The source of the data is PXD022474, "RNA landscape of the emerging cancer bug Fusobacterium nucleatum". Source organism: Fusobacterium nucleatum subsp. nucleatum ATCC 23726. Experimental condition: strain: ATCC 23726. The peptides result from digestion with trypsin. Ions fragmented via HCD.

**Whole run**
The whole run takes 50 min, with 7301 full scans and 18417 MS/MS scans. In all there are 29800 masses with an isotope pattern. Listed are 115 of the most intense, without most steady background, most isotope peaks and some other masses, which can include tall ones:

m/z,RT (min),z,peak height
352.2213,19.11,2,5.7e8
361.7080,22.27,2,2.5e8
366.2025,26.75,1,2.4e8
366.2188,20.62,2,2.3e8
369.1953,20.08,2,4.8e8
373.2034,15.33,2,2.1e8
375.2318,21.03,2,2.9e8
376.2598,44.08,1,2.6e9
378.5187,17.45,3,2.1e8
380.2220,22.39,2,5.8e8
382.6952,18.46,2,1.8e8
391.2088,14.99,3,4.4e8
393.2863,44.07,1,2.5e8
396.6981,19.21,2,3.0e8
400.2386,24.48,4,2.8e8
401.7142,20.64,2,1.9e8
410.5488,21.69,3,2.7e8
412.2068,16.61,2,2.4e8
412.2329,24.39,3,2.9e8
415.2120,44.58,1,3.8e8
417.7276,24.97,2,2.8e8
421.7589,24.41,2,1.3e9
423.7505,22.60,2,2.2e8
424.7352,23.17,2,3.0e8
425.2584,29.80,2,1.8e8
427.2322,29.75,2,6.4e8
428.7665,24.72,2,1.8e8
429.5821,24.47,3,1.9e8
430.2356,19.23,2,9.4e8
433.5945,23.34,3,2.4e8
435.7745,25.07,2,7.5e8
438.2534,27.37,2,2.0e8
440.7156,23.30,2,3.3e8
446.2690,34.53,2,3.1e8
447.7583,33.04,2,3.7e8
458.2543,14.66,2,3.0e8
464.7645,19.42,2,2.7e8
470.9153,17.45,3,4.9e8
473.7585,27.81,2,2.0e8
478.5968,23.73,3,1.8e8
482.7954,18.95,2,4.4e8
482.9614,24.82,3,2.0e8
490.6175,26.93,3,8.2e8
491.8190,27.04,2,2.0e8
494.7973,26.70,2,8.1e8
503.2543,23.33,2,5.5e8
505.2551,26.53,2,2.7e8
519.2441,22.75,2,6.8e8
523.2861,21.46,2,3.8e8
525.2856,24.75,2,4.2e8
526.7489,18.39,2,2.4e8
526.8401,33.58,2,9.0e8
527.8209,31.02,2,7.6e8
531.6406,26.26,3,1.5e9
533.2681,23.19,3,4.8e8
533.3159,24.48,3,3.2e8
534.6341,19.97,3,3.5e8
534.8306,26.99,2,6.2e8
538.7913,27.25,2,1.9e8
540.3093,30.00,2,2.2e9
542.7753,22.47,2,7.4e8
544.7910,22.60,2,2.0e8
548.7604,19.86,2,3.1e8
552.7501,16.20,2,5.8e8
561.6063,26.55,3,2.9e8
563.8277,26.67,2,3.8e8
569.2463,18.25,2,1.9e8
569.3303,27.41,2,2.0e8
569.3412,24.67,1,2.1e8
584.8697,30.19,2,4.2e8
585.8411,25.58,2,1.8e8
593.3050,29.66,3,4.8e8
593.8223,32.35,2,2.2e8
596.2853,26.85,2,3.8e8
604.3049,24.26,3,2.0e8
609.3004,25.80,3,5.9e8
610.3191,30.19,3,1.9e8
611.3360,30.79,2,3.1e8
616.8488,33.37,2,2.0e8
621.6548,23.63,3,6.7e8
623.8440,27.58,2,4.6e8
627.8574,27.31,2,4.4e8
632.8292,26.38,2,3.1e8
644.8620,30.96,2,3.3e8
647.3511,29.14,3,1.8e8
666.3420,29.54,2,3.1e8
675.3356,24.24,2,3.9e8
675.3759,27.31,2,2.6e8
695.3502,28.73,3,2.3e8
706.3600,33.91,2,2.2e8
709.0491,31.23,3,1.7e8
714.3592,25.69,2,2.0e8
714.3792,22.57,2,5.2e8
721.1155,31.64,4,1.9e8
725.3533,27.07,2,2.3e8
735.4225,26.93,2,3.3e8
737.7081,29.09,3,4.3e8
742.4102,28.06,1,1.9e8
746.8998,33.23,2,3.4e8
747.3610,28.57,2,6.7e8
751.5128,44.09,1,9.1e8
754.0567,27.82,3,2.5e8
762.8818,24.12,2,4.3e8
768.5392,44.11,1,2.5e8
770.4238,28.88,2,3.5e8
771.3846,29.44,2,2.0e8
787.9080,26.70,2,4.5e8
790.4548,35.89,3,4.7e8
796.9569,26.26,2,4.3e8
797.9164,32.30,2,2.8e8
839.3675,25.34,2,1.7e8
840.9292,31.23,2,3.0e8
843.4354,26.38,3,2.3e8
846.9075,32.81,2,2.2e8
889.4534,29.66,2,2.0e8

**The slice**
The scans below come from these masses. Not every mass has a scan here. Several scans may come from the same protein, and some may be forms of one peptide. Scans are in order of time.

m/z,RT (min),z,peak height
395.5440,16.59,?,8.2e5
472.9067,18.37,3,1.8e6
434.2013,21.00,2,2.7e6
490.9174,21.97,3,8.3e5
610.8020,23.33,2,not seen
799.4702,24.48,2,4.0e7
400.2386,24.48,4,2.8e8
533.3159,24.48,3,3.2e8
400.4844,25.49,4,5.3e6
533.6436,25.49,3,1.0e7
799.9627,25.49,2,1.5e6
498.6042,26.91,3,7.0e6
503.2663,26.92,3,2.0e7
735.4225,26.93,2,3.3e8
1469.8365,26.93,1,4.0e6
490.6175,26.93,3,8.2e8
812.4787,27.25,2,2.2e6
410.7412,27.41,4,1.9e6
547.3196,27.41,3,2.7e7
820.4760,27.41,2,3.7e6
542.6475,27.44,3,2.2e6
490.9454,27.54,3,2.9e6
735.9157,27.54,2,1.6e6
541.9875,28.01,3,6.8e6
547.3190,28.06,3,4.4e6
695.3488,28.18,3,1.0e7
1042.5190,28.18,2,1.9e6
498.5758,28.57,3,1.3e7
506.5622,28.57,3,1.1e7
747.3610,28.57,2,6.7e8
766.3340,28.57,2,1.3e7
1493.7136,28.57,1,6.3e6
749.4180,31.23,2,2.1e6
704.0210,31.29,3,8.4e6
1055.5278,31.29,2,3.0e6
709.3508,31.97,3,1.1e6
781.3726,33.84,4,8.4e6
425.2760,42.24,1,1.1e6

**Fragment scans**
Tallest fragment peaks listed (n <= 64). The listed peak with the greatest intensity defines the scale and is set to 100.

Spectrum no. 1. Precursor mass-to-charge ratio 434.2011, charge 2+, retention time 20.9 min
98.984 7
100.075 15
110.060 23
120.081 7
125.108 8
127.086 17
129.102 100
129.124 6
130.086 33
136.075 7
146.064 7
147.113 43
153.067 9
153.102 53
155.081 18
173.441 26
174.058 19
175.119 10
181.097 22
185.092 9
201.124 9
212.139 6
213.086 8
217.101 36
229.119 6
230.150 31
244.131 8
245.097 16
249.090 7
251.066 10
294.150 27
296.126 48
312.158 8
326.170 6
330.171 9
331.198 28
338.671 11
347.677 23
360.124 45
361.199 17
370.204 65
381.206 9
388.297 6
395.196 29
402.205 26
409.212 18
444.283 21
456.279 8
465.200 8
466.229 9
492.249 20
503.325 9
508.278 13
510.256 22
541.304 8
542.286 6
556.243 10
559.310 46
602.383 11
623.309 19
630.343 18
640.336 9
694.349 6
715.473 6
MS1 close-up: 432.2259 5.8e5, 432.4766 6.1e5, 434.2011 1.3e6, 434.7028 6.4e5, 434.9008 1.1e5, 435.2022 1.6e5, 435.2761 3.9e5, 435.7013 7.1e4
Labelled peaks:
| m/z | ion |
|---|---|
| 129.102 | y_1-18 |
| 130.086 | y_1-17 |
| 146.064 | a_1 |
| 147.113 | y_1 |
| 174.058 | b_1 |
| 217.101 | a_2 |
| 230.150 | y_2-64 |
| 245.097 | b_2 |
| 294.150 | y_2 |
| 312.158 | y_5^2 |
| 331.198 | y_3-64 |
| 338.671 | y_6-18^2 |
| 347.677 | y_6^2 |
| 360.124 | b_3 |
| 395.196 | y_3 |
| 402.205 | parent-64^2 |
| 444.283 | y_4-64 |
| 508.278 | y_4 |
| 556.243 | b_5-18 |
| 559.310 | y_5-64 |
| 623.309 | y_5 |
| 694.349 | y_6 |
Plausible peptides:
* [Acetyl]-MADLTM[Oxidation]K	90%
Protein: Acetyl-CoA C-acetyltransferase (atoB, D5RE94)

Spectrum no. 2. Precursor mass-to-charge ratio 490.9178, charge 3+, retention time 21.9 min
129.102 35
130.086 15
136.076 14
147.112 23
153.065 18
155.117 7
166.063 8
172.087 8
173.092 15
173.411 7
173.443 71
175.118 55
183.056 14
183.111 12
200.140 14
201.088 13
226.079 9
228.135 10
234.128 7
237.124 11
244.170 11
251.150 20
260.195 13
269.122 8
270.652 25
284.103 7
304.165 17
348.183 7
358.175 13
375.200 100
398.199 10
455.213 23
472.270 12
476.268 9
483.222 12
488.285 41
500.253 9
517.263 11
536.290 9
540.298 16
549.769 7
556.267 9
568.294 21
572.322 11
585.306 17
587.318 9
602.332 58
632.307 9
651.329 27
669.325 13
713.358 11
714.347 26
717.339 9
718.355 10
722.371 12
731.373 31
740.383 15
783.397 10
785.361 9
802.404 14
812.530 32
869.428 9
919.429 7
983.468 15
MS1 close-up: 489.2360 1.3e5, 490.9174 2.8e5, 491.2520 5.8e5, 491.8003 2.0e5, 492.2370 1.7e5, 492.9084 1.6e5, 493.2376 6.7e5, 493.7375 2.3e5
Labelled peaks:
| m/z | ion |
|---|---|
| 173.092 | int. TA |
| 175.118 | y_1 |
| 200.140 | int. NI-28 |
| 201.088 | int. AE |
| 228.135 | int. NI |
| 251.150 | b_2 |
| 304.165 | y_2 |
| 358.175 | y_3-17 |
| 375.200 | y_3 |
| 455.213 | b_4 |
| 483.222 | b_9-18^2 |
| 488.285 | y_4 |
| 500.253 | y_9-17^2 |
| 540.298 | a_5 |
| 568.294 | b_5 |
| 585.306 | y_5-17 |
| 602.332 | y_5 |
| 651.329 | b_6-18 |
| 713.358 | y_6-18 |
| 714.347 | y_6-17 |
| 722.371 | b_7-18 |
| 731.373 | y_6 |
| 740.383 | b_7 |
| 802.404 | y_7 |
| 869.428 | b_8 |
| 983.468 | b_9 |
Plausible peptides:
* IHM[Oxidation]GITAENIAER	99%
Protein: Acetyl-CoA C-acetyltransferase (atoB, D5RE94)

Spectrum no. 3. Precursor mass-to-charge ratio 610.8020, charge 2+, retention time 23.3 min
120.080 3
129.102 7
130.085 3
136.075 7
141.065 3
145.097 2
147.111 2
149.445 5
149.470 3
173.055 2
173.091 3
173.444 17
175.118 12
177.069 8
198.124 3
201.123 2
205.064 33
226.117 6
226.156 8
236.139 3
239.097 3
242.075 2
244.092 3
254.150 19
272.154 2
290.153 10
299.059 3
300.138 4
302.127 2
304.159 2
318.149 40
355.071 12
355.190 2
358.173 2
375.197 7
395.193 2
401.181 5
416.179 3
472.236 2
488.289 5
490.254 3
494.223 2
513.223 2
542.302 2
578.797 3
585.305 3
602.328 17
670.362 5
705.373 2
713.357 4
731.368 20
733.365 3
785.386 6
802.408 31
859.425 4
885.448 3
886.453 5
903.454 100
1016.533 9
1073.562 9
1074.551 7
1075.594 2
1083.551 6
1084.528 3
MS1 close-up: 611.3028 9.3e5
Relative to scan 2, the neutral mass is about 250.14 Da lighter. Recurring here: that scan's y_1, y_2, y_3, y_4, y_5, y_6 and y_7. Moved by the same mass: scan 2's b_5 to 318.149 (b_3 here).
Labelled peaks:
| m/z | ion |
|---|---|
| 141.065 | b_2-64 |
| 145.097 | int. TA-28 |
| 173.091 | int. TA |
| 175.118 | y_1 |
| 177.069 | a_2 |
| 205.064 | b_2 |
| 244.092 | int. EN |
| 254.150 | b_3-64 |
| 290.153 | a_3 |
| 300.138 | b_3-18 |
| 304.159 | y_2 |
| 318.149 | b_3 |
| 358.173 | y_3-17 |
| 375.197 | y_3 |
| 401.181 | b_4-18 |
| 416.179 | int. TAEN |
| 488.289 | y_4 |
| 578.797 | parent-64^2 |
| 585.305 | y_5-17 |
| 602.328 | y_5 |
| 713.357 | y_6-18 |
| 731.368 | y_6 |
| 785.386 | y_7-17 |
| 802.408 | y_7 |
| 885.448 | y_8-18 |
| 903.454 | y_8 |
| 1016.533 | y_9 |
| 1073.562 | y_10 |
Plausible peptides:
* M[Oxidation]GITAENIAER	99%
Protein: Acetyl-CoA C-acetyltransferase (atoB, D5RE94)

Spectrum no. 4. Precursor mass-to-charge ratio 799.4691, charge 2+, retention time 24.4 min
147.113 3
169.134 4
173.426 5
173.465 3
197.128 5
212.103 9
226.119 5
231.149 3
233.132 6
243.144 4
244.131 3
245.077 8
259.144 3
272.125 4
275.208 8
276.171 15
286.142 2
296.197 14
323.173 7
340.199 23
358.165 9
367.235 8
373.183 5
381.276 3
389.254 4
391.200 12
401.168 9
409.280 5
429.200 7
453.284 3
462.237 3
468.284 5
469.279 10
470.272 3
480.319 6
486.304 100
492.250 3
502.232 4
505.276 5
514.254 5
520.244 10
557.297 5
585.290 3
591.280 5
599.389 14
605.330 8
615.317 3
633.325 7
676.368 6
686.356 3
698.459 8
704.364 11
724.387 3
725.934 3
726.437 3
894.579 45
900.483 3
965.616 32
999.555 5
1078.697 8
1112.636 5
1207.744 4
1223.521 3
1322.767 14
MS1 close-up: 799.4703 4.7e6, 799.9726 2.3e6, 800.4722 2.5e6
Labelled peaks:
| m/z | ion |
|---|---|
| 147.113 | y_1 |
| 169.134 | int. PV-28 |
| 197.128 | int. PV |
| 212.103 | int. PN |
| 243.144 | int. NK |
| 244.131 | int. KD |
| 245.077 | int. DE |
| 259.144 | b_2-17 |
| 275.208 | y_2 |
| 276.171 | b_2 |
| 296.197 | int. PVV |
| 340.199 | int. PNK |
| 367.235 | int. APVV |
| 373.183 | b_3-18 |
| 389.254 | y_3 |
| 391.200 | b_3 |
| 409.280 | int. PVVI |
| 429.200 | int. DEIA |
| 453.284 | int. IPNK |
| 469.279 | y_4-17 |
| 486.304 | y_4 |
| 502.232 | b_4-18 |
| 520.244 | b_4 |
| 599.389 | y_5 |
| 605.330 | a_5 |
| 615.317 | b_5-18 |
| 633.325 | b_5 |
| 676.368 | a_6 |
| 686.356 | b_6-18 |
| 698.459 | y_6 |
| 704.364 | b_6 |
| 725.934 | y_13^2 |
| 726.437 | y_13^2 isotope |
| 894.579 | y_8 |
| 900.483 | b_8 |
| 965.616 | y_9 |
| 999.555 | b_9 |
| 1078.697 | y_10 |
| 1112.636 | b_10 |
| 1207.744 | y_11 |
| 1322.767 | y_12 |
Plausible peptides:
* FKDEIAPVVIPNKK	99%
Protein: Acetyl-CoA C-acetyltransferase (atoB, D5RE94)

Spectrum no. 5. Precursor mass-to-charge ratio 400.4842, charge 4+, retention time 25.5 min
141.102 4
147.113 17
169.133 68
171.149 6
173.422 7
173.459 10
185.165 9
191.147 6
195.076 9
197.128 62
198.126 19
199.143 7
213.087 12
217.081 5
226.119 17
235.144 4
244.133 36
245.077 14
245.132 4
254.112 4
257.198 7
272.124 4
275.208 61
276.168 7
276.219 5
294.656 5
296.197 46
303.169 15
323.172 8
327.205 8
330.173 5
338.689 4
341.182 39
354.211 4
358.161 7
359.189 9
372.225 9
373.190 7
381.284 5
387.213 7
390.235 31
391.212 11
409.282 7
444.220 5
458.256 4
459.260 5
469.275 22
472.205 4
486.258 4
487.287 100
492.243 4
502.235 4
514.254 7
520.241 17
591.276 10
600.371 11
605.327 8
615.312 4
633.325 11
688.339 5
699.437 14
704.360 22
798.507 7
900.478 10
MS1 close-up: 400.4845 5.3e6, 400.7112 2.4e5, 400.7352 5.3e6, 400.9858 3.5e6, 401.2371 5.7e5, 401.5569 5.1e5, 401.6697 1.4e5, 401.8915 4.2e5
Against scan 4, this peptide measures about 0.98 Da heavier. Shared peaks include that scan's b_2, b_4, b_5, b_6, b_8, y_1 and y_2. Shifted by that mass: that scan's y_3 to 390.235, y_4 to 487.287, y_5 to 600.371, y_6 to 699.437.
Labelled peaks:
| m/z | ion |
|---|---|
| 147.113 | y_1 |
| 257.198 | y_2-18 |
| 275.208 | y_2 |
| 276.168 | b_2 |
| 296.197 | int. PVV |
| 341.182 | int. PN[Deamidated]K |
| 358.161 | int. DEI |
| 372.225 | y_3-18 |
| 373.190 | b_3-18 |
| 390.235 | y_3 |
| 409.282 | int. PVVI |
| 469.275 | y_4-18 |
| 486.258 | int. KDEI |
| 487.287 | y_4 |
| 492.243 | a_4 |
| 502.235 | b_4-18 |
| 520.241 | b_4 |
| 600.371 | y_5 |
| 605.327 | a_5 |
| 615.312 | b_5-18 |
| 633.325 | b_5 |
| 699.437 | y_6 |
| 704.360 | b_6 |
| 798.507 | y_7 |
| 900.478 | b_8 |
Plausible peptides:
* FKDEIAPVVIPN[Deamidated]KK	99%
Protein: Acetyl-CoA C-acetyltransferase (atoB, D5RE94)

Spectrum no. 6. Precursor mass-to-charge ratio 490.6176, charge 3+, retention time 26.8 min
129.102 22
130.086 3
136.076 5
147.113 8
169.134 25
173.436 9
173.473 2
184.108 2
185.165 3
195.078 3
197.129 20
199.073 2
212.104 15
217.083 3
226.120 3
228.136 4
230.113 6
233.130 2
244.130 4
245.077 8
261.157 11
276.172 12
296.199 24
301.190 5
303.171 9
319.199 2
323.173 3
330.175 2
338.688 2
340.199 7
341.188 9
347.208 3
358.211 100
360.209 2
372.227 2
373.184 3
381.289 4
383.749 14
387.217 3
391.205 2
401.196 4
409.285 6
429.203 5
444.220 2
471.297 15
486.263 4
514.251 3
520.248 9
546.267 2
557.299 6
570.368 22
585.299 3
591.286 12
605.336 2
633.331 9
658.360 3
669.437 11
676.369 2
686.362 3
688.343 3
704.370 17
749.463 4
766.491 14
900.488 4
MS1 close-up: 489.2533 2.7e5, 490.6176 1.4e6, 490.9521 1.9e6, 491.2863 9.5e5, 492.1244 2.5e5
Relative to scan 4, this peptide measures about 128.09 Da lighter. The peaks in common include that scan's b_2, b_3, b_4, b_5, b_6, b_8 and y_1. Moved by the same mass: that scan's y_3 to 261.157 (y_2 here), y_4 to 358.211 (y_3 here), y_5 to 471.297 (y_4 here), y_6 to 570.368 (y_5 here), y_8 to 766.491 (y_7 here).
Labelled peaks:
| m/z | ion |
|---|---|
| 129.102 | y_1-18 |
| 130.086 | y_1-17 |
| 147.113 | y_1 |
| 169.134 | int. PV-28 |
| 184.108 | int. PN-28 |
| 197.129 | int. PV |
| 212.104 | int. PN |
| 217.083 | int. DE-28 |
| 244.130 | y_2-17 |
| 245.077 | int. DE |
| 261.157 | y_2 |
| 276.172 | b_2 |
| 296.199 | int. PVV |
| 340.199 | y_3-18 |
| 341.188 | y_3-17 |
| 358.211 | y_3 |
| 373.184 | b_3-18 |
| 383.749 | y_7^2 |
| 391.205 | b_3 |
| 409.285 | int. PVVI |
| 429.203 | int. DEIA |
| 471.297 | y_4 |
| 486.263 | int. KDEI |
| 520.248 | b_4 |
| 570.368 | y_5 |
| 605.336 | a_5 |
| 633.331 | b_5 |
| 669.437 | y_6 |
| 676.369 | a_6 |
| 686.362 | b_6-18 |
| 704.370 | b_6 |
| 749.463 | y_7-17 |
| 766.491 | y_7 |
| 900.488 | b_8 |
Plausible peptides:
* FKDEIAPVVIPNK	99%
Protein: Acetyl-CoA C-acetyltransferase (atoB, D5RE94)

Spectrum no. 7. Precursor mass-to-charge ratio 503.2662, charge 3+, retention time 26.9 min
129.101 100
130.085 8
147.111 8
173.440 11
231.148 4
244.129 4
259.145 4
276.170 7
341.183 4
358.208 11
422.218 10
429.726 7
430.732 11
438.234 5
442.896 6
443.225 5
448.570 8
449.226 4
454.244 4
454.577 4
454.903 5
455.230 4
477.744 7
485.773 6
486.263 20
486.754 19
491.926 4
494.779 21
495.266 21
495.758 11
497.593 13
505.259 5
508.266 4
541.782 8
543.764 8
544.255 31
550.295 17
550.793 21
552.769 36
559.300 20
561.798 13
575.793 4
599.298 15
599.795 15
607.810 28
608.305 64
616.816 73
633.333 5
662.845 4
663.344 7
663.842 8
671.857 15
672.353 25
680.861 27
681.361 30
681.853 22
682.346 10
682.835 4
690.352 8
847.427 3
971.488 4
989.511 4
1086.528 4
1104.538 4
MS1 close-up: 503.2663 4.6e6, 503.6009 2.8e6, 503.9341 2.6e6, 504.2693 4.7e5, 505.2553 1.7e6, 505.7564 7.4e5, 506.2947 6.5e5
Labelled peaks: none
Plausible peptides: unidentified

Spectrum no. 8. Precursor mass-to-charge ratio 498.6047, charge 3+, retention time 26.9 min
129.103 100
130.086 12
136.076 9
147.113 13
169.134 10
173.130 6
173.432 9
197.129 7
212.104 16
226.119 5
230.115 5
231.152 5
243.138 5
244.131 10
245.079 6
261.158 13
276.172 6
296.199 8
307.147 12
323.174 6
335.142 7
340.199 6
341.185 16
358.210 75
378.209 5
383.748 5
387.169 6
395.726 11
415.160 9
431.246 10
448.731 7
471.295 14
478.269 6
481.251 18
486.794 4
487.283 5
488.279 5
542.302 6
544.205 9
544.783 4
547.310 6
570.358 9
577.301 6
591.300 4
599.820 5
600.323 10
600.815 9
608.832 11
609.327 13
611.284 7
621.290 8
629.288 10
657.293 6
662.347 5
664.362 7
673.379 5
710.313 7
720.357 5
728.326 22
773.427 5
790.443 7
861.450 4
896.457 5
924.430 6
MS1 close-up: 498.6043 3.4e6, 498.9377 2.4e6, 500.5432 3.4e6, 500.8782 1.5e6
Against scan 6, the neutral mass is about 23.96 Da heavier. The peaks in common include that scan's b_2, y_1, y_2, y_3, y_4, y_5 and y_7^2. Shifted by that mass: scan 6's b_3 to 415.160, b_4 to 544.205, b_5 to 657.293, b_6 to 728.326, b_8 to 924.430.
Labelled peaks:
| m/z | ion |
|---|---|
| 129.103 | y_1-18 |
| 130.086 | y_1-17 |
| 147.113 | y_1 |
| 244.131 | y_2-17 |
| 261.158 | y_2 |
| 276.172 | b_2 |
| 296.199 | int. PVV |
| 340.199 | y_3-18 |
| 341.185 | y_3-17 |
| 358.210 | y_3 |
| 383.748 | y_7^2 |
| 387.169 | a_3 |
| 415.160 | b_3 |
| 471.295 | y_4 |
| 544.205 | b_4 |
| 570.358 | y_5 |
| 600.815 | y_11-18^2 |
| 629.288 | a_5 |
| 657.293 | b_5 |
| 710.313 | b_6-18 |
| 728.326 | b_6 |
| 896.457 | a_8 |
| 924.430 | b_8 |
Plausible peptides:
* FKDEIAPVVIPNK plus an aluminium ion in place of three protons (+23.958 Da), site not determined	90%
Protein: Acetyl-CoA C-acetyltransferase (atoB, D5RE94)

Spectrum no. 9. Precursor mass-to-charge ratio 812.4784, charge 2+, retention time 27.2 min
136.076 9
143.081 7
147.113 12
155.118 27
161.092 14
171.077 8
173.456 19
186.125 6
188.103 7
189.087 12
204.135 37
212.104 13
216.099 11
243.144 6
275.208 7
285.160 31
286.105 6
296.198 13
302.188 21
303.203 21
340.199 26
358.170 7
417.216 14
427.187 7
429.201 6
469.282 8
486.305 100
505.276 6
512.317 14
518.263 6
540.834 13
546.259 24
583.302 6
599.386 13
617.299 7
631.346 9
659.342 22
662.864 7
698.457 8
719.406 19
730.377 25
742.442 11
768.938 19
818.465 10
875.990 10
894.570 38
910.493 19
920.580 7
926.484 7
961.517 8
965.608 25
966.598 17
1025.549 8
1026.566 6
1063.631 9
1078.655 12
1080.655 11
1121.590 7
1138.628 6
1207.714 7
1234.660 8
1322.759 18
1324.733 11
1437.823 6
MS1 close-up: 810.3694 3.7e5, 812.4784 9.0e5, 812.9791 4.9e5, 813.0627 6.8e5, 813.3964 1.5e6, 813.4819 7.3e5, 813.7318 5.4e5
Compared with scan 4, this peptide measures about 26.02 Da heavier. The peaks in common include scan 4's y_1, y_2, y_4, y_5, y_6, y_8, y_9 and y_12. Moved by the same mass: that scan's b_2 to 302.188, b_3 to 417.216, b_4 to 546.259, b_5 to 659.342, b_6 to 730.377.
Labelled peaks:
| m/z | ion |
|---|---|
| 147.113 | y_1 |
| 212.104 | int. PN |
| 243.144 | int. NK |
| 275.208 | y_2 |
| 285.160 | b_2-17 |
| 296.198 | int. PVV |
| 302.188 | b_2 |
| 340.199 | int. PNK |
| 417.216 | b_3 |
| 429.201 | int. DEIA |
| 469.282 | y_4-17 |
| 486.305 | y_4 |
| 518.263 | a_4 |
| 546.259 | b_4 |
| 599.386 | y_5 |
| 631.346 | a_5 |
| 659.342 | b_5 |
| 698.457 | y_6 |
| 730.377 | b_6 |
| 894.570 | y_8 |
| 926.484 | b_8 |
| 965.608 | y_9 |
| 1025.549 | b_9 |
| 1138.628 | b_10 |
| 1322.759 | y_12 |
Plausible peptides:
* [Delta:H(2)C(2)]-FKDEIAPVVIPNKK	80%
Protein: Acetyl-CoA C-acetyltransferase (atoB, D5RE94), if the peptide is right

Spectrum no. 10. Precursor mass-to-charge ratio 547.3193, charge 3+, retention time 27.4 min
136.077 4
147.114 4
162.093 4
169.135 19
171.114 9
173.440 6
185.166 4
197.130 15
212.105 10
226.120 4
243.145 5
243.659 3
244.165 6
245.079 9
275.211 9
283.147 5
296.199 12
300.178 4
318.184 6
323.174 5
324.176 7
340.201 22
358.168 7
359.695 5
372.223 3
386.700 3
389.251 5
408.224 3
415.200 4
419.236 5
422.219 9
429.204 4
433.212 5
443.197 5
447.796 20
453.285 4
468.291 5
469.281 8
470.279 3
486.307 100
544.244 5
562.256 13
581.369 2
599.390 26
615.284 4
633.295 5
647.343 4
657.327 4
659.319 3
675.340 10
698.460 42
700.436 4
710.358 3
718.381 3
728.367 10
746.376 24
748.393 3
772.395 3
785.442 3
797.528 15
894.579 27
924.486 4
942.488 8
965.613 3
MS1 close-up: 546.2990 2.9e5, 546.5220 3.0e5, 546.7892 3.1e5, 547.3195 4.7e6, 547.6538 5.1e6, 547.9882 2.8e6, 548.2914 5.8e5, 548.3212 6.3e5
Against scan 4, the neutral mass is about 42.01 Da heavier. Shared peaks include scan 4's y_1, y_2, y_3, y_4, y_5, y_6, y_8 and y_9. Shifted by that mass: scan 4's b_2 to 318.184, b_3 to 433.212, b_4 to 562.256, b_5 to 675.340, b_6 to 746.376.
Labelled peaks:
| m/z | ion |
|---|---|
| 147.114 | y_1 |
| 162.093 | a_1 |
| 169.135 | int. PV-28 |
| 197.130 | int. PV |
| 212.105 | int. PN |
| 243.145 | int. NK |
| 243.659 | y_4^2 |
| 245.079 | int. DE |
| 275.211 | y_2 |
| 296.199 | int. PVV |
| 300.178 | b_2-18 |
| 318.184 | b_2 |
| 340.201 | int. PNK |
| 372.223 | y_3-17 |
| 389.251 | y_3 |
| 415.200 | b_3-18 |
| 422.219 | b_7^2 |
| 429.204 | int. DEIA |
| 433.212 | b_3 |
| 447.796 | y_8^2 |
| 453.285 | int. IPNK |
| 469.281 | y_4-17 |
| 486.307 | y_4 |
| 544.244 | b_4-18 |
| 562.256 | b_4 |
| 599.390 | y_5 |
| 647.343 | a_5 |
| 657.327 | b_5-18 |
| 675.340 | b_5 |
| 698.460 | y_6 |
| 718.381 | a_6 |
| 728.367 | b_6-18 |
| 746.376 | b_6 |
| 797.528 | y_7 |
| 894.579 | y_8 |
| 924.486 | b_8-18 |
| 942.488 | b_8 |
| 965.613 | y_9 |
Plausible peptides:
* [Acetyl]-FKDEIAPVVIPNKK	90%
Protein: Acetyl-CoA C-acetyltransferase (atoB, D5RE94)

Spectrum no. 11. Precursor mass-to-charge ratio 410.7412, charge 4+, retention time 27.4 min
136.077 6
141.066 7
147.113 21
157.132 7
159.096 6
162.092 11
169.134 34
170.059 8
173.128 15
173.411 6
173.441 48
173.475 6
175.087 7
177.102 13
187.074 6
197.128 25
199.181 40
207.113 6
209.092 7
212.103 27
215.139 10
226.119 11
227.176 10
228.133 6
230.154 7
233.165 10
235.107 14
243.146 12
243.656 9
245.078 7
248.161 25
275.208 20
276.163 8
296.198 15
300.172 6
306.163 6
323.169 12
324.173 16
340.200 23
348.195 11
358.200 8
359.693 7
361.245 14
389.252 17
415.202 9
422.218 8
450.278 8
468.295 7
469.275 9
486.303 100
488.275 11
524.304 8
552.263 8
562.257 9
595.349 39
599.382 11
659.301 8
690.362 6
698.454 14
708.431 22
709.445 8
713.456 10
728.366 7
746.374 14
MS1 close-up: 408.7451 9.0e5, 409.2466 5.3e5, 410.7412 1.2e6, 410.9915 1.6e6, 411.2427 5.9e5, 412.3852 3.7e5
The same neutral mass as scan 10, in a different charge state and at about the same time. The peaks in common include that scan's b_7^2, y_1, y_2, y_3, y_4, y_4^2, y_5 and y_6.
Labelled peaks:
| m/z | ion |
|---|---|
| 147.113 | y_1 |
| 162.092 | a_1 |
| 243.656 | y_4^2 |
| 275.208 | y_2 |
| 296.198 | int. PVV |
| 300.172 | b_2-18 |
| 340.200 | int. PNK |
| 389.252 | y_3 |
| 415.202 | b_3-18 |
| 422.218 | b_7^2 |
| 468.295 | y_4-18 |
| 469.275 | y_4-17 |
| 486.303 | y_4 |
| 562.257 | b_4 |
| 599.382 | y_5 |
| 698.454 | y_6 |
| 728.366 | b_6-18 |
| 746.374 | b_6 |
Plausible peptides:
* [Acetyl]-FKDEIAPVVIPNKK	85%
Protein: Acetyl-CoA C-acetyltransferase (atoB, D5RE94)

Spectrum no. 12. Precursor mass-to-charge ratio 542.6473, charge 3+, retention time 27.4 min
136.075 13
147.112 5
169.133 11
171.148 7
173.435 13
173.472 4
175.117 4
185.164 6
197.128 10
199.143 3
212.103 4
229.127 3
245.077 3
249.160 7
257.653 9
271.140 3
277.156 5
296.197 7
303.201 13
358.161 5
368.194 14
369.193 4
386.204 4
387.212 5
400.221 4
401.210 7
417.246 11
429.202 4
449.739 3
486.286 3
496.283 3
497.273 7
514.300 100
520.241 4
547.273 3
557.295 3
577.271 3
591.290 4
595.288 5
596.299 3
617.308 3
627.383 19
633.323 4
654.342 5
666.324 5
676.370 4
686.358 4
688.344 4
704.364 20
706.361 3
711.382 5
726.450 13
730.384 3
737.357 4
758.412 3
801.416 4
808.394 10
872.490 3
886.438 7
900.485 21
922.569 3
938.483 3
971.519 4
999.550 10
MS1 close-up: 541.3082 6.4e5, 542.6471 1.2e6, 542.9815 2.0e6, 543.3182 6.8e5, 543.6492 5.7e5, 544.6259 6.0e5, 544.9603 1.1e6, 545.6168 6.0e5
Compared with scan 4, this peptide measures about 28.00 Da heavier. The peaks in common include that scan's b_4, b_5, b_6, b_8, b_9 and y_1. Moved by the same mass: that scan's y_2 to 303.201, y_3 to 417.246, y_4 to 514.300, y_5 to 627.383, y_6 to 726.450.
Labelled peaks:
| m/z | ion |
|---|---|
| 147.112 | y_1 |
| 169.133 | int. PV-28 |
| 171.148 | int. VV-28 |
| 197.128 | int. PV |
| 199.143 | int. VV |
| 212.103 | int. PN |
| 245.077 | int. DE |
| 257.653 | y_4^2 |
| 271.140 | int. NK[Formyl] |
| 296.197 | int. PVV |
| 303.201 | y_2 |
| 358.161 | int. DEI |
| 368.194 | int. PNK[Formyl] |
| 400.221 | y_3-17 |
| 401.210 | b_7^2 |
| 417.246 | y_3 |
| 497.273 | y_4-17 |
| 514.300 | y_4 |
| 520.241 | b_4 |
| 627.383 | y_5 |
| 633.323 | b_5 |
| 676.370 | a_6 |
| 686.358 | b_6-18 |
| 704.364 | b_6 |
| 726.450 | y_6 |
| 801.416 | b_7 |
| 872.490 | a_8 |
| 900.485 | b_8 |
| 922.569 | y_8 |
| 999.550 | b_9 |
Plausible peptides:
* FKDEIAPVVIPNK[Formyl]K	90%
Protein: Acetyl-CoA C-acetyltransferase (atoB, D5RE94)

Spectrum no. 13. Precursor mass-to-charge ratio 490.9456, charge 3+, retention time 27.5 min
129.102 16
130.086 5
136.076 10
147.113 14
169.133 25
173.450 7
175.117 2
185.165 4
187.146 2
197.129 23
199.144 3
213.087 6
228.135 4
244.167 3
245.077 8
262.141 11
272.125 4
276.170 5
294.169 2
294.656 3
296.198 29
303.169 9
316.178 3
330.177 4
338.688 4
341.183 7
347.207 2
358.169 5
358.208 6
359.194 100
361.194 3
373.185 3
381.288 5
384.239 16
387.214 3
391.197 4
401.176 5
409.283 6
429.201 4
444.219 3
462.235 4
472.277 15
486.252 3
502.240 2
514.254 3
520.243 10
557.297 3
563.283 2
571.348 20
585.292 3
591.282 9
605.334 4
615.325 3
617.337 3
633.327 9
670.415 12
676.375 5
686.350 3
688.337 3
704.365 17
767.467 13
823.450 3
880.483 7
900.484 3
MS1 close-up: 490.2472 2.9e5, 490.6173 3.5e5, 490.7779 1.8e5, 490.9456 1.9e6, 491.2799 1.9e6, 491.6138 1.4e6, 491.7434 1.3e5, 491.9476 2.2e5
Compared with scan 6, this peptide measures about 0.98 Da heavier. The peaks in common include scan 6's b_2, b_3, b_4, b_5, b_6, b_8 and y_1. Shifted by that mass: scan 6's y_2 to 262.141, y_3 to 359.194, y_4 to 472.277, y_5 to 571.348, y_6 to 670.415.
Labelled peaks:
| m/z | ion |
|---|---|
| 129.102 | y_1-18 |
| 130.086 | y_1-17 |
| 147.113 | y_1 |
| 169.133 | int. PV-28 |
| 197.129 | int. PV |
| 199.144 | int. VV |
| 213.087 | int. PN[Deamidated] |
| 245.077 | int. DE |
| 262.141 | y_2 |
| 276.170 | b_2 |
| 296.198 | int. PVV |
| 341.183 | y_3-18 |
| 359.194 | y_3 |
| 373.185 | b_3-18 |
| 384.239 | y_7^2 |
| 391.197 | b_3 |
| 409.283 | int. PVVI |
| 429.201 | int. DEIA |
| 472.277 | y_4 |
| 520.243 | b_4 |
| 571.348 | y_5 |
| 605.334 | a_5 |
| 633.327 | b_5 |
| 670.415 | y_6 |
| 686.350 | b_6-18 |
| 704.365 | b_6 |
| 767.467 | y_7 |
| 900.484 | b_8 |
Plausible peptides:
* FKDEIAPVVIPN[Deamidated]K	99%
Protein: Acetyl-CoA C-acetyltransferase (atoB, D5RE94)

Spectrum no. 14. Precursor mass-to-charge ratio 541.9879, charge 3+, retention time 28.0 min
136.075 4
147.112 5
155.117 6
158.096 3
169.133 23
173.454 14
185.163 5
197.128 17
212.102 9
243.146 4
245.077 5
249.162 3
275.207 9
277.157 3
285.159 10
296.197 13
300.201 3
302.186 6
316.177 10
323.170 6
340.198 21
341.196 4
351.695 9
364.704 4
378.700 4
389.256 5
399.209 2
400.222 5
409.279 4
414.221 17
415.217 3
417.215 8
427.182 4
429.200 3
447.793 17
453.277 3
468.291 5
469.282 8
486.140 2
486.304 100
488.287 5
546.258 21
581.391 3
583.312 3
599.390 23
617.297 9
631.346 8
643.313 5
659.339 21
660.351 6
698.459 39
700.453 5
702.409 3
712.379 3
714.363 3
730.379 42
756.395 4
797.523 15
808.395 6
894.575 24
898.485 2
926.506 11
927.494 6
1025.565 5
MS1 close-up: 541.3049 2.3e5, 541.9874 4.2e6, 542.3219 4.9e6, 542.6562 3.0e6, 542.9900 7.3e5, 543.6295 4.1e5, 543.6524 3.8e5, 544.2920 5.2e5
Compared with scan 4, the neutral mass is about 26.02 Da heavier. Shared peaks include that scan's y_1, y_2, y_3, y_4, y_5, y_6 and y_8. Moved by the same mass: that scan's b_2 to 302.186, b_3 to 417.215, b_4 to 546.258, b_5 to 659.339, b_6 to 730.379.
Labelled peaks:
| m/z | ion |
|---|---|
| 147.112 | y_1 |
| 169.133 | int. PV-28 |
| 197.128 | int. PV |
| 212.102 | int. PN |
| 243.146 | int. NK |
| 245.077 | int. DE |
| 275.207 | y_2 |
| 285.159 | b_2-17 |
| 296.197 | int. PVV |
| 300.201 | y_5^2 |
| 302.186 | b_2 |
| 340.198 | int. PNK |
| 389.256 | y_3 |
| 399.209 | b_3-18 |
| 409.279 | int. PVVI |
| 414.221 | b_7^2 |
| 417.215 | b_3 |
| 429.200 | int. DEIA |
| 447.793 | y_8^2 |
| 468.291 | y_4-18 |
| 469.282 | y_4-17 |
| 486.304 | y_4 |
| 546.258 | b_4 |
| 599.390 | y_5 |
| 631.346 | a_5 |
| 659.339 | b_5 |
| 698.459 | y_6 |
| 712.379 | b_6-18 |
| 730.379 | b_6 |
| 797.523 | y_7 |
| 894.575 | y_8 |
| 926.506 | b_8 |
| 1025.565 | b_9 |
Plausible peptides:
* [Delta:H(2)C(2)]-FKDEIAPVVIPNKK	90%
Protein: Acetyl-CoA C-acetyltransferase (atoB, D5RE94)

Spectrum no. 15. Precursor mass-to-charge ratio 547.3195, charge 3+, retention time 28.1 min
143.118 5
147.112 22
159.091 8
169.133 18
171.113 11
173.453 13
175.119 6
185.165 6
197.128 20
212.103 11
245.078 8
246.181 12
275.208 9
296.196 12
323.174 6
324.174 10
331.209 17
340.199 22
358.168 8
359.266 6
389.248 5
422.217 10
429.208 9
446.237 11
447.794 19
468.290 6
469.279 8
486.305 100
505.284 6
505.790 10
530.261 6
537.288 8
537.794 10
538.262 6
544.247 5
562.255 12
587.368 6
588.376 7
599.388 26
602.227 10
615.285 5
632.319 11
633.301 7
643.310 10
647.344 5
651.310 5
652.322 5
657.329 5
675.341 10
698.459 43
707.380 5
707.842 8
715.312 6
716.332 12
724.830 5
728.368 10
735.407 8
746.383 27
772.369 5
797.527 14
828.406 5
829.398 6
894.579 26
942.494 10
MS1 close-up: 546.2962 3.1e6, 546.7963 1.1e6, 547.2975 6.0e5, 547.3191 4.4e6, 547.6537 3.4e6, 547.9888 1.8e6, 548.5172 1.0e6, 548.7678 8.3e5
The same precursor as scan 10. The peaks in common include that scan's y_2, y_3, y_4, y_5, y_6, y_7, y_8 and y_8^2.
Labelled peaks:
| m/z | ion |
|---|---|
| 147.112 | y_1 |
| 169.133 | int. PV-28 |
| 197.128 | int. PV |
| 212.103 | int. PN |
| 245.078 | int. DE |
| 275.208 | y_2 |
| 296.196 | int. PVV |
| 340.199 | int. PNK |
| 389.248 | y_3 |
| 422.217 | b_7^2 |
| 447.794 | y_8^2 |
| 469.279 | y_4-17 |
| 486.305 | y_4 |
| 544.247 | b_4-18 |
| 562.255 | b_4 |
| 599.388 | y_5 |
| 647.344 | a_5 |
| 657.329 | b_5-18 |
| 675.341 | b_5 |
| 698.459 | y_6 |
| 728.368 | b_6-18 |
| 746.383 | b_6 |
| 797.527 | y_7 |
| 894.579 | y_8 |
| 942.494 | b_8 |
Plausible peptides:
* [Acetyl]-FKDEIAPVVIPNKK	85%
Protein: Acetyl-CoA C-acetyltransferase (atoB, D5RE94)

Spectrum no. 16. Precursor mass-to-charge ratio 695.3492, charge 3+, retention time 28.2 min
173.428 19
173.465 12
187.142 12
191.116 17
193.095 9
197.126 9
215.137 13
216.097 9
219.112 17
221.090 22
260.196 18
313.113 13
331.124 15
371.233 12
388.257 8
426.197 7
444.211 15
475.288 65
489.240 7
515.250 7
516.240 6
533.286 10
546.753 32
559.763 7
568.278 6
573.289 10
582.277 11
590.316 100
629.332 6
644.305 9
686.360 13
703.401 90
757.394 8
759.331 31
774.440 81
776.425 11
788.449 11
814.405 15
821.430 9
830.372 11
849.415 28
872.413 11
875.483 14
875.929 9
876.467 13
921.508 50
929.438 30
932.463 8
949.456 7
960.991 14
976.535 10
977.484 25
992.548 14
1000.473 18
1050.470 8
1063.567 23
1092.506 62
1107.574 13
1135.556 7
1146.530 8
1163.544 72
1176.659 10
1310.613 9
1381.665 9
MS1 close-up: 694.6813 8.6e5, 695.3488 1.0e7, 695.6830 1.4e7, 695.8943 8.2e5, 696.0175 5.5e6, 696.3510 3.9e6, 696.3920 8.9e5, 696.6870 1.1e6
Labelled peaks:
| m/z | ion |
|---|---|
| 193.095 | a_2 |
| 216.097 | int. SQ |
| 219.112 | int. AF |
| 221.090 | b_2 |
| 260.196 | y_2 |
| 313.113 | int. DSQ-18 |
| 331.124 | int. DSQ |
| 371.233 | y_3-17 |
| 388.257 | y_3 |
| 444.211 | int. LDSQ |
| 475.288 | y_4 |
| 489.240 | b_8^2 |
| 516.240 | int. TREE |
| 546.753 | b_9^2 |
| 573.289 | y_5-17 |
| 582.277 | b_10^2 |
| 590.316 | y_5 |
| 686.360 | y_6-17 |
| 703.401 | y_6 |
| 774.440 | y_7 |
| 849.415 | b_7 |
| 875.929 | y_15^2 |
| 921.508 | y_8 |
| 932.463 | y_16^2 |
| 960.991 | y_17^2 |
| 977.484 | b_8 |
| 992.548 | y_9 |
| 1092.506 | b_9 |
| 1107.574 | y_10 |
| 1163.544 | b_10 |
| 1310.613 | b_11 |
| 1381.665 | b_12 |
Plausible peptides:
* YGITREEQDAFALDSQLK	99%
Protein: Acetyl-CoA C-acetyltransferase (atoB, D5RE94)
Probably mixed in: ITISTSGVVSGIEK [z=2] - y_8 788.449, y_9 875.483, y_10 976.535, y_11 1063.567, y_12 1176.659

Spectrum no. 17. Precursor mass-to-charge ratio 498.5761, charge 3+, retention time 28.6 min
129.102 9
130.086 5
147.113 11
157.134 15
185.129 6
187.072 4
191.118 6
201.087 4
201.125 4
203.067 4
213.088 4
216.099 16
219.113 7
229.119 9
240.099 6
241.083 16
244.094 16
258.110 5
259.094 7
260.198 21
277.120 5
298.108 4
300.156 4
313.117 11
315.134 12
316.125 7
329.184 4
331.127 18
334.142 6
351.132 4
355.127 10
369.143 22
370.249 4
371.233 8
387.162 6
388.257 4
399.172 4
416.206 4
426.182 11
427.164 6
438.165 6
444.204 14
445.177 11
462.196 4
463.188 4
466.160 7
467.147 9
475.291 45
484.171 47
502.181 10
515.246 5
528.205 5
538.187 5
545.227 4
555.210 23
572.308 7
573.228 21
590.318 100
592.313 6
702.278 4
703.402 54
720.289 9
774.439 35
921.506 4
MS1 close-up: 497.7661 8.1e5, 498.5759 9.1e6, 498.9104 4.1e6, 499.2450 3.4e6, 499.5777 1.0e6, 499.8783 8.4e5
Against scan 16, the neutral mass is about 590.32 Da lighter. The peaks in common include that scan's y_2, y_3, y_4, y_5, y_6, y_7 and y_8. Moved by the same mass: that scan's b_7 to 259.094 (b_2 here), b_9 to 502.181 (b_4 here), b_11 to 720.289 (b_6 here).
Labelled peaks:
| m/z | ion |
|---|---|
| 129.102 | y_1-18 |
| 130.086 | y_1-17 |
| 147.113 | y_1 |
| 157.134 | int. AL-28 |
| 185.129 | int. AL |
| 187.072 | int. DA |
| 191.118 | int. AF-28 |
| 201.125 | int. LD-28 |
| 203.067 | int. DS |
| 216.099 | int. SQ |
| 219.113 | int. AF |
| 229.119 | int. LD |
| 240.099 | int. EQ-18 |
| 241.083 | b_2-18 |
| 244.094 | int. QD |
| 258.110 | int. EQ |
| 259.094 | b_2 |
| 260.198 | y_2 |
| 300.156 | int. ALD |
| 313.117 | int. DSQ-18 |
| 315.134 | int. QDA |
| 329.184 | int. SQL |
| 331.127 | int. DSQ |
| 334.142 | int. DAF |
| 369.143 | b_3-18 |
| 370.249 | y_3-18 |
| 371.233 | y_3-17 |
| 388.257 | y_3 |
| 475.291 | y_4 |
| 484.171 | b_4-18 |
| 502.181 | b_4 |
| 555.210 | b_5-18 |
| 572.308 | y_5-18 |
| 590.318 | y_5 |
| 702.278 | b_6-18 |
| 703.402 | y_6 |
| 720.289 | b_6 |
| 774.439 | y_7 |
| 921.506 | y_8 |
Plausible peptides:
* EEQDAFALDSQLK	99%
Protein: Acetyl-CoA C-acetyltransferase (atoB, D5RE94)

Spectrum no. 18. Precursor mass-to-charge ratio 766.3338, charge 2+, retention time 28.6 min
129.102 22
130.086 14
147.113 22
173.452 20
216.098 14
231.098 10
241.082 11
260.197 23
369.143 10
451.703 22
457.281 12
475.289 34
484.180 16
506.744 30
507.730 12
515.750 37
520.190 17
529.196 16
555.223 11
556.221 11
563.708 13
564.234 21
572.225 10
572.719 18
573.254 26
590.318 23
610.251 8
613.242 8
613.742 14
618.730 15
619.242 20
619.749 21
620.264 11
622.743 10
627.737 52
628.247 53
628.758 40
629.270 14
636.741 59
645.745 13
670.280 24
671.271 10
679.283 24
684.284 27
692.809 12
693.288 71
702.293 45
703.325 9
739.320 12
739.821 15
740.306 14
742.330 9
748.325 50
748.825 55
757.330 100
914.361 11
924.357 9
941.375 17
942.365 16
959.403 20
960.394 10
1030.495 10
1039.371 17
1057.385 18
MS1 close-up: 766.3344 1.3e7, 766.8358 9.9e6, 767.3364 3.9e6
Labelled peaks: none
Plausible peptides: no peptide assigned

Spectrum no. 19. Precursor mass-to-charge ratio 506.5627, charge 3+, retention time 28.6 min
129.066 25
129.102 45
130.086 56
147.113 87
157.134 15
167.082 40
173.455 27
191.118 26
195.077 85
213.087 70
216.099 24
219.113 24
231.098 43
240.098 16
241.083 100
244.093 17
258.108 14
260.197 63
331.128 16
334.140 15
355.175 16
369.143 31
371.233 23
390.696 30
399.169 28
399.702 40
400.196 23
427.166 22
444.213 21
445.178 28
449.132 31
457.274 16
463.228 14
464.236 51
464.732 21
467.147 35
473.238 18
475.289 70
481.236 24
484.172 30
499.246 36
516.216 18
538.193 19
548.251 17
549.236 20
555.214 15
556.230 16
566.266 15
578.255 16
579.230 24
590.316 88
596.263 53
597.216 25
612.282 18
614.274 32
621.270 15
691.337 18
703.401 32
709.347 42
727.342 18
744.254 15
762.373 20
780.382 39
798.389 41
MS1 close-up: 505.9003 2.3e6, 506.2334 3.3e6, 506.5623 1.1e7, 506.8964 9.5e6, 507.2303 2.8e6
Labelled peaks: none
Plausible peptides: unknown

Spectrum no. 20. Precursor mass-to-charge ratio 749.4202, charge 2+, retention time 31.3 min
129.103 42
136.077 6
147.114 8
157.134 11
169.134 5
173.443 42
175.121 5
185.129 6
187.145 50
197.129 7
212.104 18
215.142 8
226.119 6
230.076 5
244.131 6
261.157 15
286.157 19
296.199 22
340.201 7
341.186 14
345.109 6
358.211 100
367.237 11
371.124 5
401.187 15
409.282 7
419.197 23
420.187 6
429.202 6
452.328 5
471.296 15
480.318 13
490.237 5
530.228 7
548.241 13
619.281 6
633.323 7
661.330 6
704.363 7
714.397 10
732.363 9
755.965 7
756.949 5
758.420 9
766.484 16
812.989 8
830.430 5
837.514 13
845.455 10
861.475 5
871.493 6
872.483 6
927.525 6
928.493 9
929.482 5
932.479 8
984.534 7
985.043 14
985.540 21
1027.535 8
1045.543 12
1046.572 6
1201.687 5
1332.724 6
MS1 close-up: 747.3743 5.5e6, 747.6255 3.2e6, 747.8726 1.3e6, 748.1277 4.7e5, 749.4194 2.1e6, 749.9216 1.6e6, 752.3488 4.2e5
Relative to scan 6, the neutral mass is about 27.99 Da heavier. Shared peaks include that scan's y_1, y_2, y_3, y_4 and y_7. Shifted by that mass: that scan's b_3 to 419.197, b_4 to 548.241, b_5 to 661.330, b_6 to 732.363, b_8 to 928.493.
Labelled peaks:
| m/z | ion |
|---|---|
| 129.103 | y_1-18 |
| 147.114 | y_1 |
| 244.131 | y_2-17 |
| 261.157 | y_2 |
| 286.157 | b_2-18 |
| 296.199 | int. PVV |
| 340.201 | y_3-18 |
| 341.186 | y_3-17 |
| 358.211 | y_3 |
| 367.237 | int. APVV |
| 401.187 | b_3-18 |
| 409.282 | int. PVVI |
| 419.197 | b_3 |
| 429.202 | int. DEIA |
| 471.296 | y_4 |
| 530.228 | b_4-18 |
| 548.241 | b_4 |
| 661.330 | b_5 |
| 704.363 | a_6 |
| 732.363 | b_6 |
| 766.484 | y_7 |
| 837.514 | y_8 |
| 928.493 | b_8 |
| 1027.535 | b_9 |
Plausible peptides:
* [Formyl]-FKDEIAPVVIPNK	85%
Protein: Acetyl-CoA C-acetyltransferase (atoB, D5RE94)

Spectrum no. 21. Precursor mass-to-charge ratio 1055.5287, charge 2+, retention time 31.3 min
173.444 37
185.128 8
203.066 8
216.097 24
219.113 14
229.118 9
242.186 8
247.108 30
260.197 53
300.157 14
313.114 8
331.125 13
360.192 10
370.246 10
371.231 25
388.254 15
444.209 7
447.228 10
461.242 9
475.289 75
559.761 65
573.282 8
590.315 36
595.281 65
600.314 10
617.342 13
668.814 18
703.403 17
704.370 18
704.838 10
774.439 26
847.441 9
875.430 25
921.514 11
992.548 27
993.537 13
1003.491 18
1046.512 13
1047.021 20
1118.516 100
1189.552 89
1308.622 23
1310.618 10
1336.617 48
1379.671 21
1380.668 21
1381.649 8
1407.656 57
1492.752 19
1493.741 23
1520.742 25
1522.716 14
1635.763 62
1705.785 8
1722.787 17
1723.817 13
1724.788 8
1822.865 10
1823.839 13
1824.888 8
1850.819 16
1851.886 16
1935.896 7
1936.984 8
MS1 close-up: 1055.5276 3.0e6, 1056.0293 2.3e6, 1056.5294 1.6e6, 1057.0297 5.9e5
Compared with scan 16, this peptide measures about 26.02 Da heavier. Recurring here: scan 16's y_2, y_3, y_4, y_5, y_6, y_7, y_8 and y_9. Moved by the same mass, divided by the ion's charge: that scan's b_2 to 247.108, b_7 to 875.430, b_8 to 1003.491, b_9 to 1118.516, b_9^2 to 559.761.
Labelled peaks:
| m/z | ion |
|---|---|
| 185.128 | int. AL |
| 203.066 | int. DS |
| 216.097 | int. SQ |
| 219.113 | a_2 |
| 229.118 | int. LD |
| 242.186 | y_2-18 |
| 247.108 | b_2 |
| 260.197 | y_2 |
| 300.157 | int. ALD |
| 313.114 | int. DSQ-18 |
| 331.125 | int. DSQ |
| 360.192 | b_3 |
| 370.246 | y_3-18 |
| 371.231 | y_3-17 |
| 388.254 | y_3 |
| 444.209 | int. LDSQ |
| 447.228 | int. FALD |
| 461.242 | b_4 |
| 475.289 | y_4 |
| 559.761 | b_9^2 |
| 573.282 | y_5-17 |
| 590.315 | y_5 |
| 595.281 | b_10^2 |
| 600.314 | b_5-17 |
| 617.342 | b_5 |
| 668.814 | b_11^2 |
| 703.403 | y_6 |
| 774.439 | y_7 |
| 875.430 | b_7 |
| 921.514 | y_8 |
| 992.548 | y_9 |
| 1003.491 | b_8 |
| 1046.512 | parent-18^2 |
| 1047.021 | parent-17^2 |
| 1118.516 | b_9 |
| 1189.552 | b_10 |
| 1308.622 | a_11 |
| 1336.617 | b_11 |
| 1379.671 | a_12 |
| 1380.668 | a_12 isotope |
| 1407.656 | b_12 |
| 1492.752 | a_13 |
| 1520.742 | b_13 |
| 1635.763 | b_14 |
| 1705.785 | b_15-17 |
| 1722.787 | b_15 |
Plausible peptides:
* [Delta:H(2)C(2)]-YGITREEQDAFALDSQLK	85%
Protein: Acetyl-CoA C-acetyltransferase (atoB, D5RE94)

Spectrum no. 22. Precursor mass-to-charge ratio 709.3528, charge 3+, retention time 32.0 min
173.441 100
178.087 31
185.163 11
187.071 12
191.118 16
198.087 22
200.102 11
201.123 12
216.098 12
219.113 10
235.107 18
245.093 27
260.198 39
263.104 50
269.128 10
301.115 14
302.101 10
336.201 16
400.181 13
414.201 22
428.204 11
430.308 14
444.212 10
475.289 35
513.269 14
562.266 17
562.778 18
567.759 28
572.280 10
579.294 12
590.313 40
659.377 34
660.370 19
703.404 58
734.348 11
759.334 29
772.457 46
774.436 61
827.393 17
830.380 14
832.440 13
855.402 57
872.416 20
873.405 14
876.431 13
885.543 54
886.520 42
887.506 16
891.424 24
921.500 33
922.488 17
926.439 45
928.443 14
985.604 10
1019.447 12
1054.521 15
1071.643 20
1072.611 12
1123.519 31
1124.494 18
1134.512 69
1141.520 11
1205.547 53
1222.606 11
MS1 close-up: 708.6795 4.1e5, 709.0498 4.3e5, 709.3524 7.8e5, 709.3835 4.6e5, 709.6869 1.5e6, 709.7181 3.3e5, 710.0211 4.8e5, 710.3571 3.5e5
Against scan 16, the neutral mass is about 42.01 Da heavier. The peaks in common include that scan's y_2, y_4, y_5, y_6, y_7 and y_8. Moved by the same mass, divided by the ion's charge: scan 16's b_2 to 263.104, b_7 to 891.424, b_9 to 1134.512, b_9^2 to 567.759, b_10 to 1205.547.
Labelled peaks:
| m/z | ion |
|---|---|
| 178.087 | a_1 |
| 235.107 | a_2 |
| 245.093 | b_2-18 |
| 260.198 | y_2 |
| 263.104 | b_2 |
| 444.212 | int. LDSQ |
| 475.289 | y_4 |
| 567.759 | b_9^2 |
| 590.313 | y_5 |
| 703.404 | y_6 |
| 774.436 | y_7 |
| 873.405 | b_7-18 |
| 891.424 | b_7 |
| 921.500 | y_8 |
| 1134.512 | b_9 |
| 1205.547 | b_10 |
Plausible peptides:
* [Acetyl]-YGITREEQDAFALDSQLK	70%
Protein: Acetyl-CoA C-acetyltransferase (atoB, D5RE94), if the peptide is right

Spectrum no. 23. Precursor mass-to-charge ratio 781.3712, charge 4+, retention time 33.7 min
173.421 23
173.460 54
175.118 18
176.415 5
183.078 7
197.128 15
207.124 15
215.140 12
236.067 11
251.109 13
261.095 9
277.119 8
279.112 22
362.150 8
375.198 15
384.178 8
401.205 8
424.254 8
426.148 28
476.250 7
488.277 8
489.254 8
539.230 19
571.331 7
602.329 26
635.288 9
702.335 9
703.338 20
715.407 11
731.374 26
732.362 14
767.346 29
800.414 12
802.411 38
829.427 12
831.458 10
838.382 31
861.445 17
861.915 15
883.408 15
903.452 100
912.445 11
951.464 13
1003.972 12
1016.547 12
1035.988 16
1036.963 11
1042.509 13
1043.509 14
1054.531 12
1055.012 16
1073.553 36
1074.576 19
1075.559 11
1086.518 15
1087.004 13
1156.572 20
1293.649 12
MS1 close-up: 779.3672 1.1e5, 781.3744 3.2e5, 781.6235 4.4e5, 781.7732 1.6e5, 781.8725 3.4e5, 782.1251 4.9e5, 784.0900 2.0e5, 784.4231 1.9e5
Relative to scan 2, this peptide measures about 1651.72 Da heavier. Recurring here: scan 2's y_1, y_3, y_4, y_5, y_6 and y_7.
Labelled peaks:
| m/z | ion |
|---|---|
| 175.118 | y_1 |
| 197.128 | int. LT-18 |
| 215.140 | int. LT |
| 375.198 | y_3 |
| 384.178 | b_6^2 |
| 401.205 | int. DALT |
| 426.148 | b_3 |
| 488.277 | y_4 |
| 539.230 | b_4 |
| 602.329 | y_5 |
| 731.374 | y_6 |
| 767.346 | b_6 |
| 802.411 | y_7 |
| 838.382 | b_7 |
| 883.408 | b_15^2 |
| 903.452 | y_8 |
| 951.464 | b_8 |
| 1016.547 | y_9 |
| 1035.988 | y_18^2 |
| 1073.553 | y_10 |
| 1086.518 | y_19^2 |
Plausible peptides:
* [Acetyl]-DHMILDALTDAYHNIHM[Oxidation]GITAENIAER	80%
Protein: Acetyl-CoA C-acetyltransferase (atoB, D5RE94), if the peptide is right

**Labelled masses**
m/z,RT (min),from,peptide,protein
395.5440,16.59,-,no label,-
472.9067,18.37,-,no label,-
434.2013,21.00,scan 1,[Acetyl]-MADLTM[Oxidation]K,atoB
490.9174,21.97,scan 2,IHM[Oxidation]GITAENIAER,atoB
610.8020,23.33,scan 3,M[Oxidation]GITAENIAER,atoB
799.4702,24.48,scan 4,FKDEIAPVVIPNKK,atoB
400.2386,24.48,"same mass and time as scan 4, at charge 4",FKDEIAPVVIPNKK,atoB
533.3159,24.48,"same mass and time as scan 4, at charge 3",FKDEIAPVVIPNKK,atoB
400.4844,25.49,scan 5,FKDEIAPVVIPN[Deamidated]KK,atoB
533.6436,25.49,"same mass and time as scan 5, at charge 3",FKDEIAPVVIPN[Deamidated]KK,atoB
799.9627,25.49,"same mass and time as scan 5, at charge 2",FKDEIAPVVIPN[Deamidated]KK,atoB
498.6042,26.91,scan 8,FKDEIAPVVIPNK with an aluminium ion in place of three protons (+23.958 Da) (unlocalised),atoB
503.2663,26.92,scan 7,no label,-
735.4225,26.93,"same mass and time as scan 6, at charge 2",FKDEIAPVVIPNK,atoB
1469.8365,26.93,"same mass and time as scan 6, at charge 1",FKDEIAPVVIPNK,atoB
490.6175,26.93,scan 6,FKDEIAPVVIPNK,atoB
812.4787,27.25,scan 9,[Delta:H(2)C(2)]-FKDEIAPVVIPNKK (uncertain),"atoB, if the peptide is right"
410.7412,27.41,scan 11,[Acetyl]-FKDEIAPVVIPNKK,atoB
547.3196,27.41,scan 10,[Acetyl]-FKDEIAPVVIPNKK,atoB
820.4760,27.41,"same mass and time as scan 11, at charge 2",[Acetyl]-FKDEIAPVVIPNKK,atoB
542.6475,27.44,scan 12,FKDEIAPVVIPNK[Formyl]K,atoB
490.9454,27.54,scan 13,FKDEIAPVVIPN[Deamidated]K,atoB
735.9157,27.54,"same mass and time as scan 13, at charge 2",FKDEIAPVVIPN[Deamidated]K,atoB
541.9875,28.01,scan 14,[Delta:H(2)C(2)]-FKDEIAPVVIPNKK,atoB
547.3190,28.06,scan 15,[Acetyl]-FKDEIAPVVIPNKK,atoB
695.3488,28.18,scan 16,YGITREEQDAFALDSQLK,atoB
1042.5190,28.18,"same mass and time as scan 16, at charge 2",YGITREEQDAFALDSQLK,atoB
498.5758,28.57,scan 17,EEQDAFALDSQLK,atoB
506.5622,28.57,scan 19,no label,-
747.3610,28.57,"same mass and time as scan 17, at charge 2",EEQDAFALDSQLK,atoB
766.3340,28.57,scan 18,no label,-
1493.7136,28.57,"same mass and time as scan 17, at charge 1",EEQDAFALDSQLK,atoB
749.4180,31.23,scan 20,[Formyl]-FKDEIAPVVIPNK,atoB
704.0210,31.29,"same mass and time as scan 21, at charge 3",[Delta:H(2)C(2)]-YGITREEQDAFALDSQLK,atoB
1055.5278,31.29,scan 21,[Delta:H(2)C(2)]-YGITREEQDAFALDSQLK,atoB
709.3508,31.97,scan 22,[Acetyl]-YGITREEQDAFALDSQLK (uncertain),"atoB, if the peptide is right"
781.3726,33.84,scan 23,[Acetyl]-DHMILDALTDAYHNIHM[Oxidation]GITAENIAER (uncertain),"atoB, if the peptide is right"
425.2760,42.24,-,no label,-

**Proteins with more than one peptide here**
- Scans 1, 2, 3, 4, 5, 6, 8, 10, 11, 12, 13, 14, 15, 16, 17, 20 and 21: 7 peptides of Acetyl-CoA C-acetyltransferase (atoB, D5RE94). These scans cover residues 135-141, 156-186 and 196-209 of its 402 residues. Scans 9, 22 and 23 may belong here too.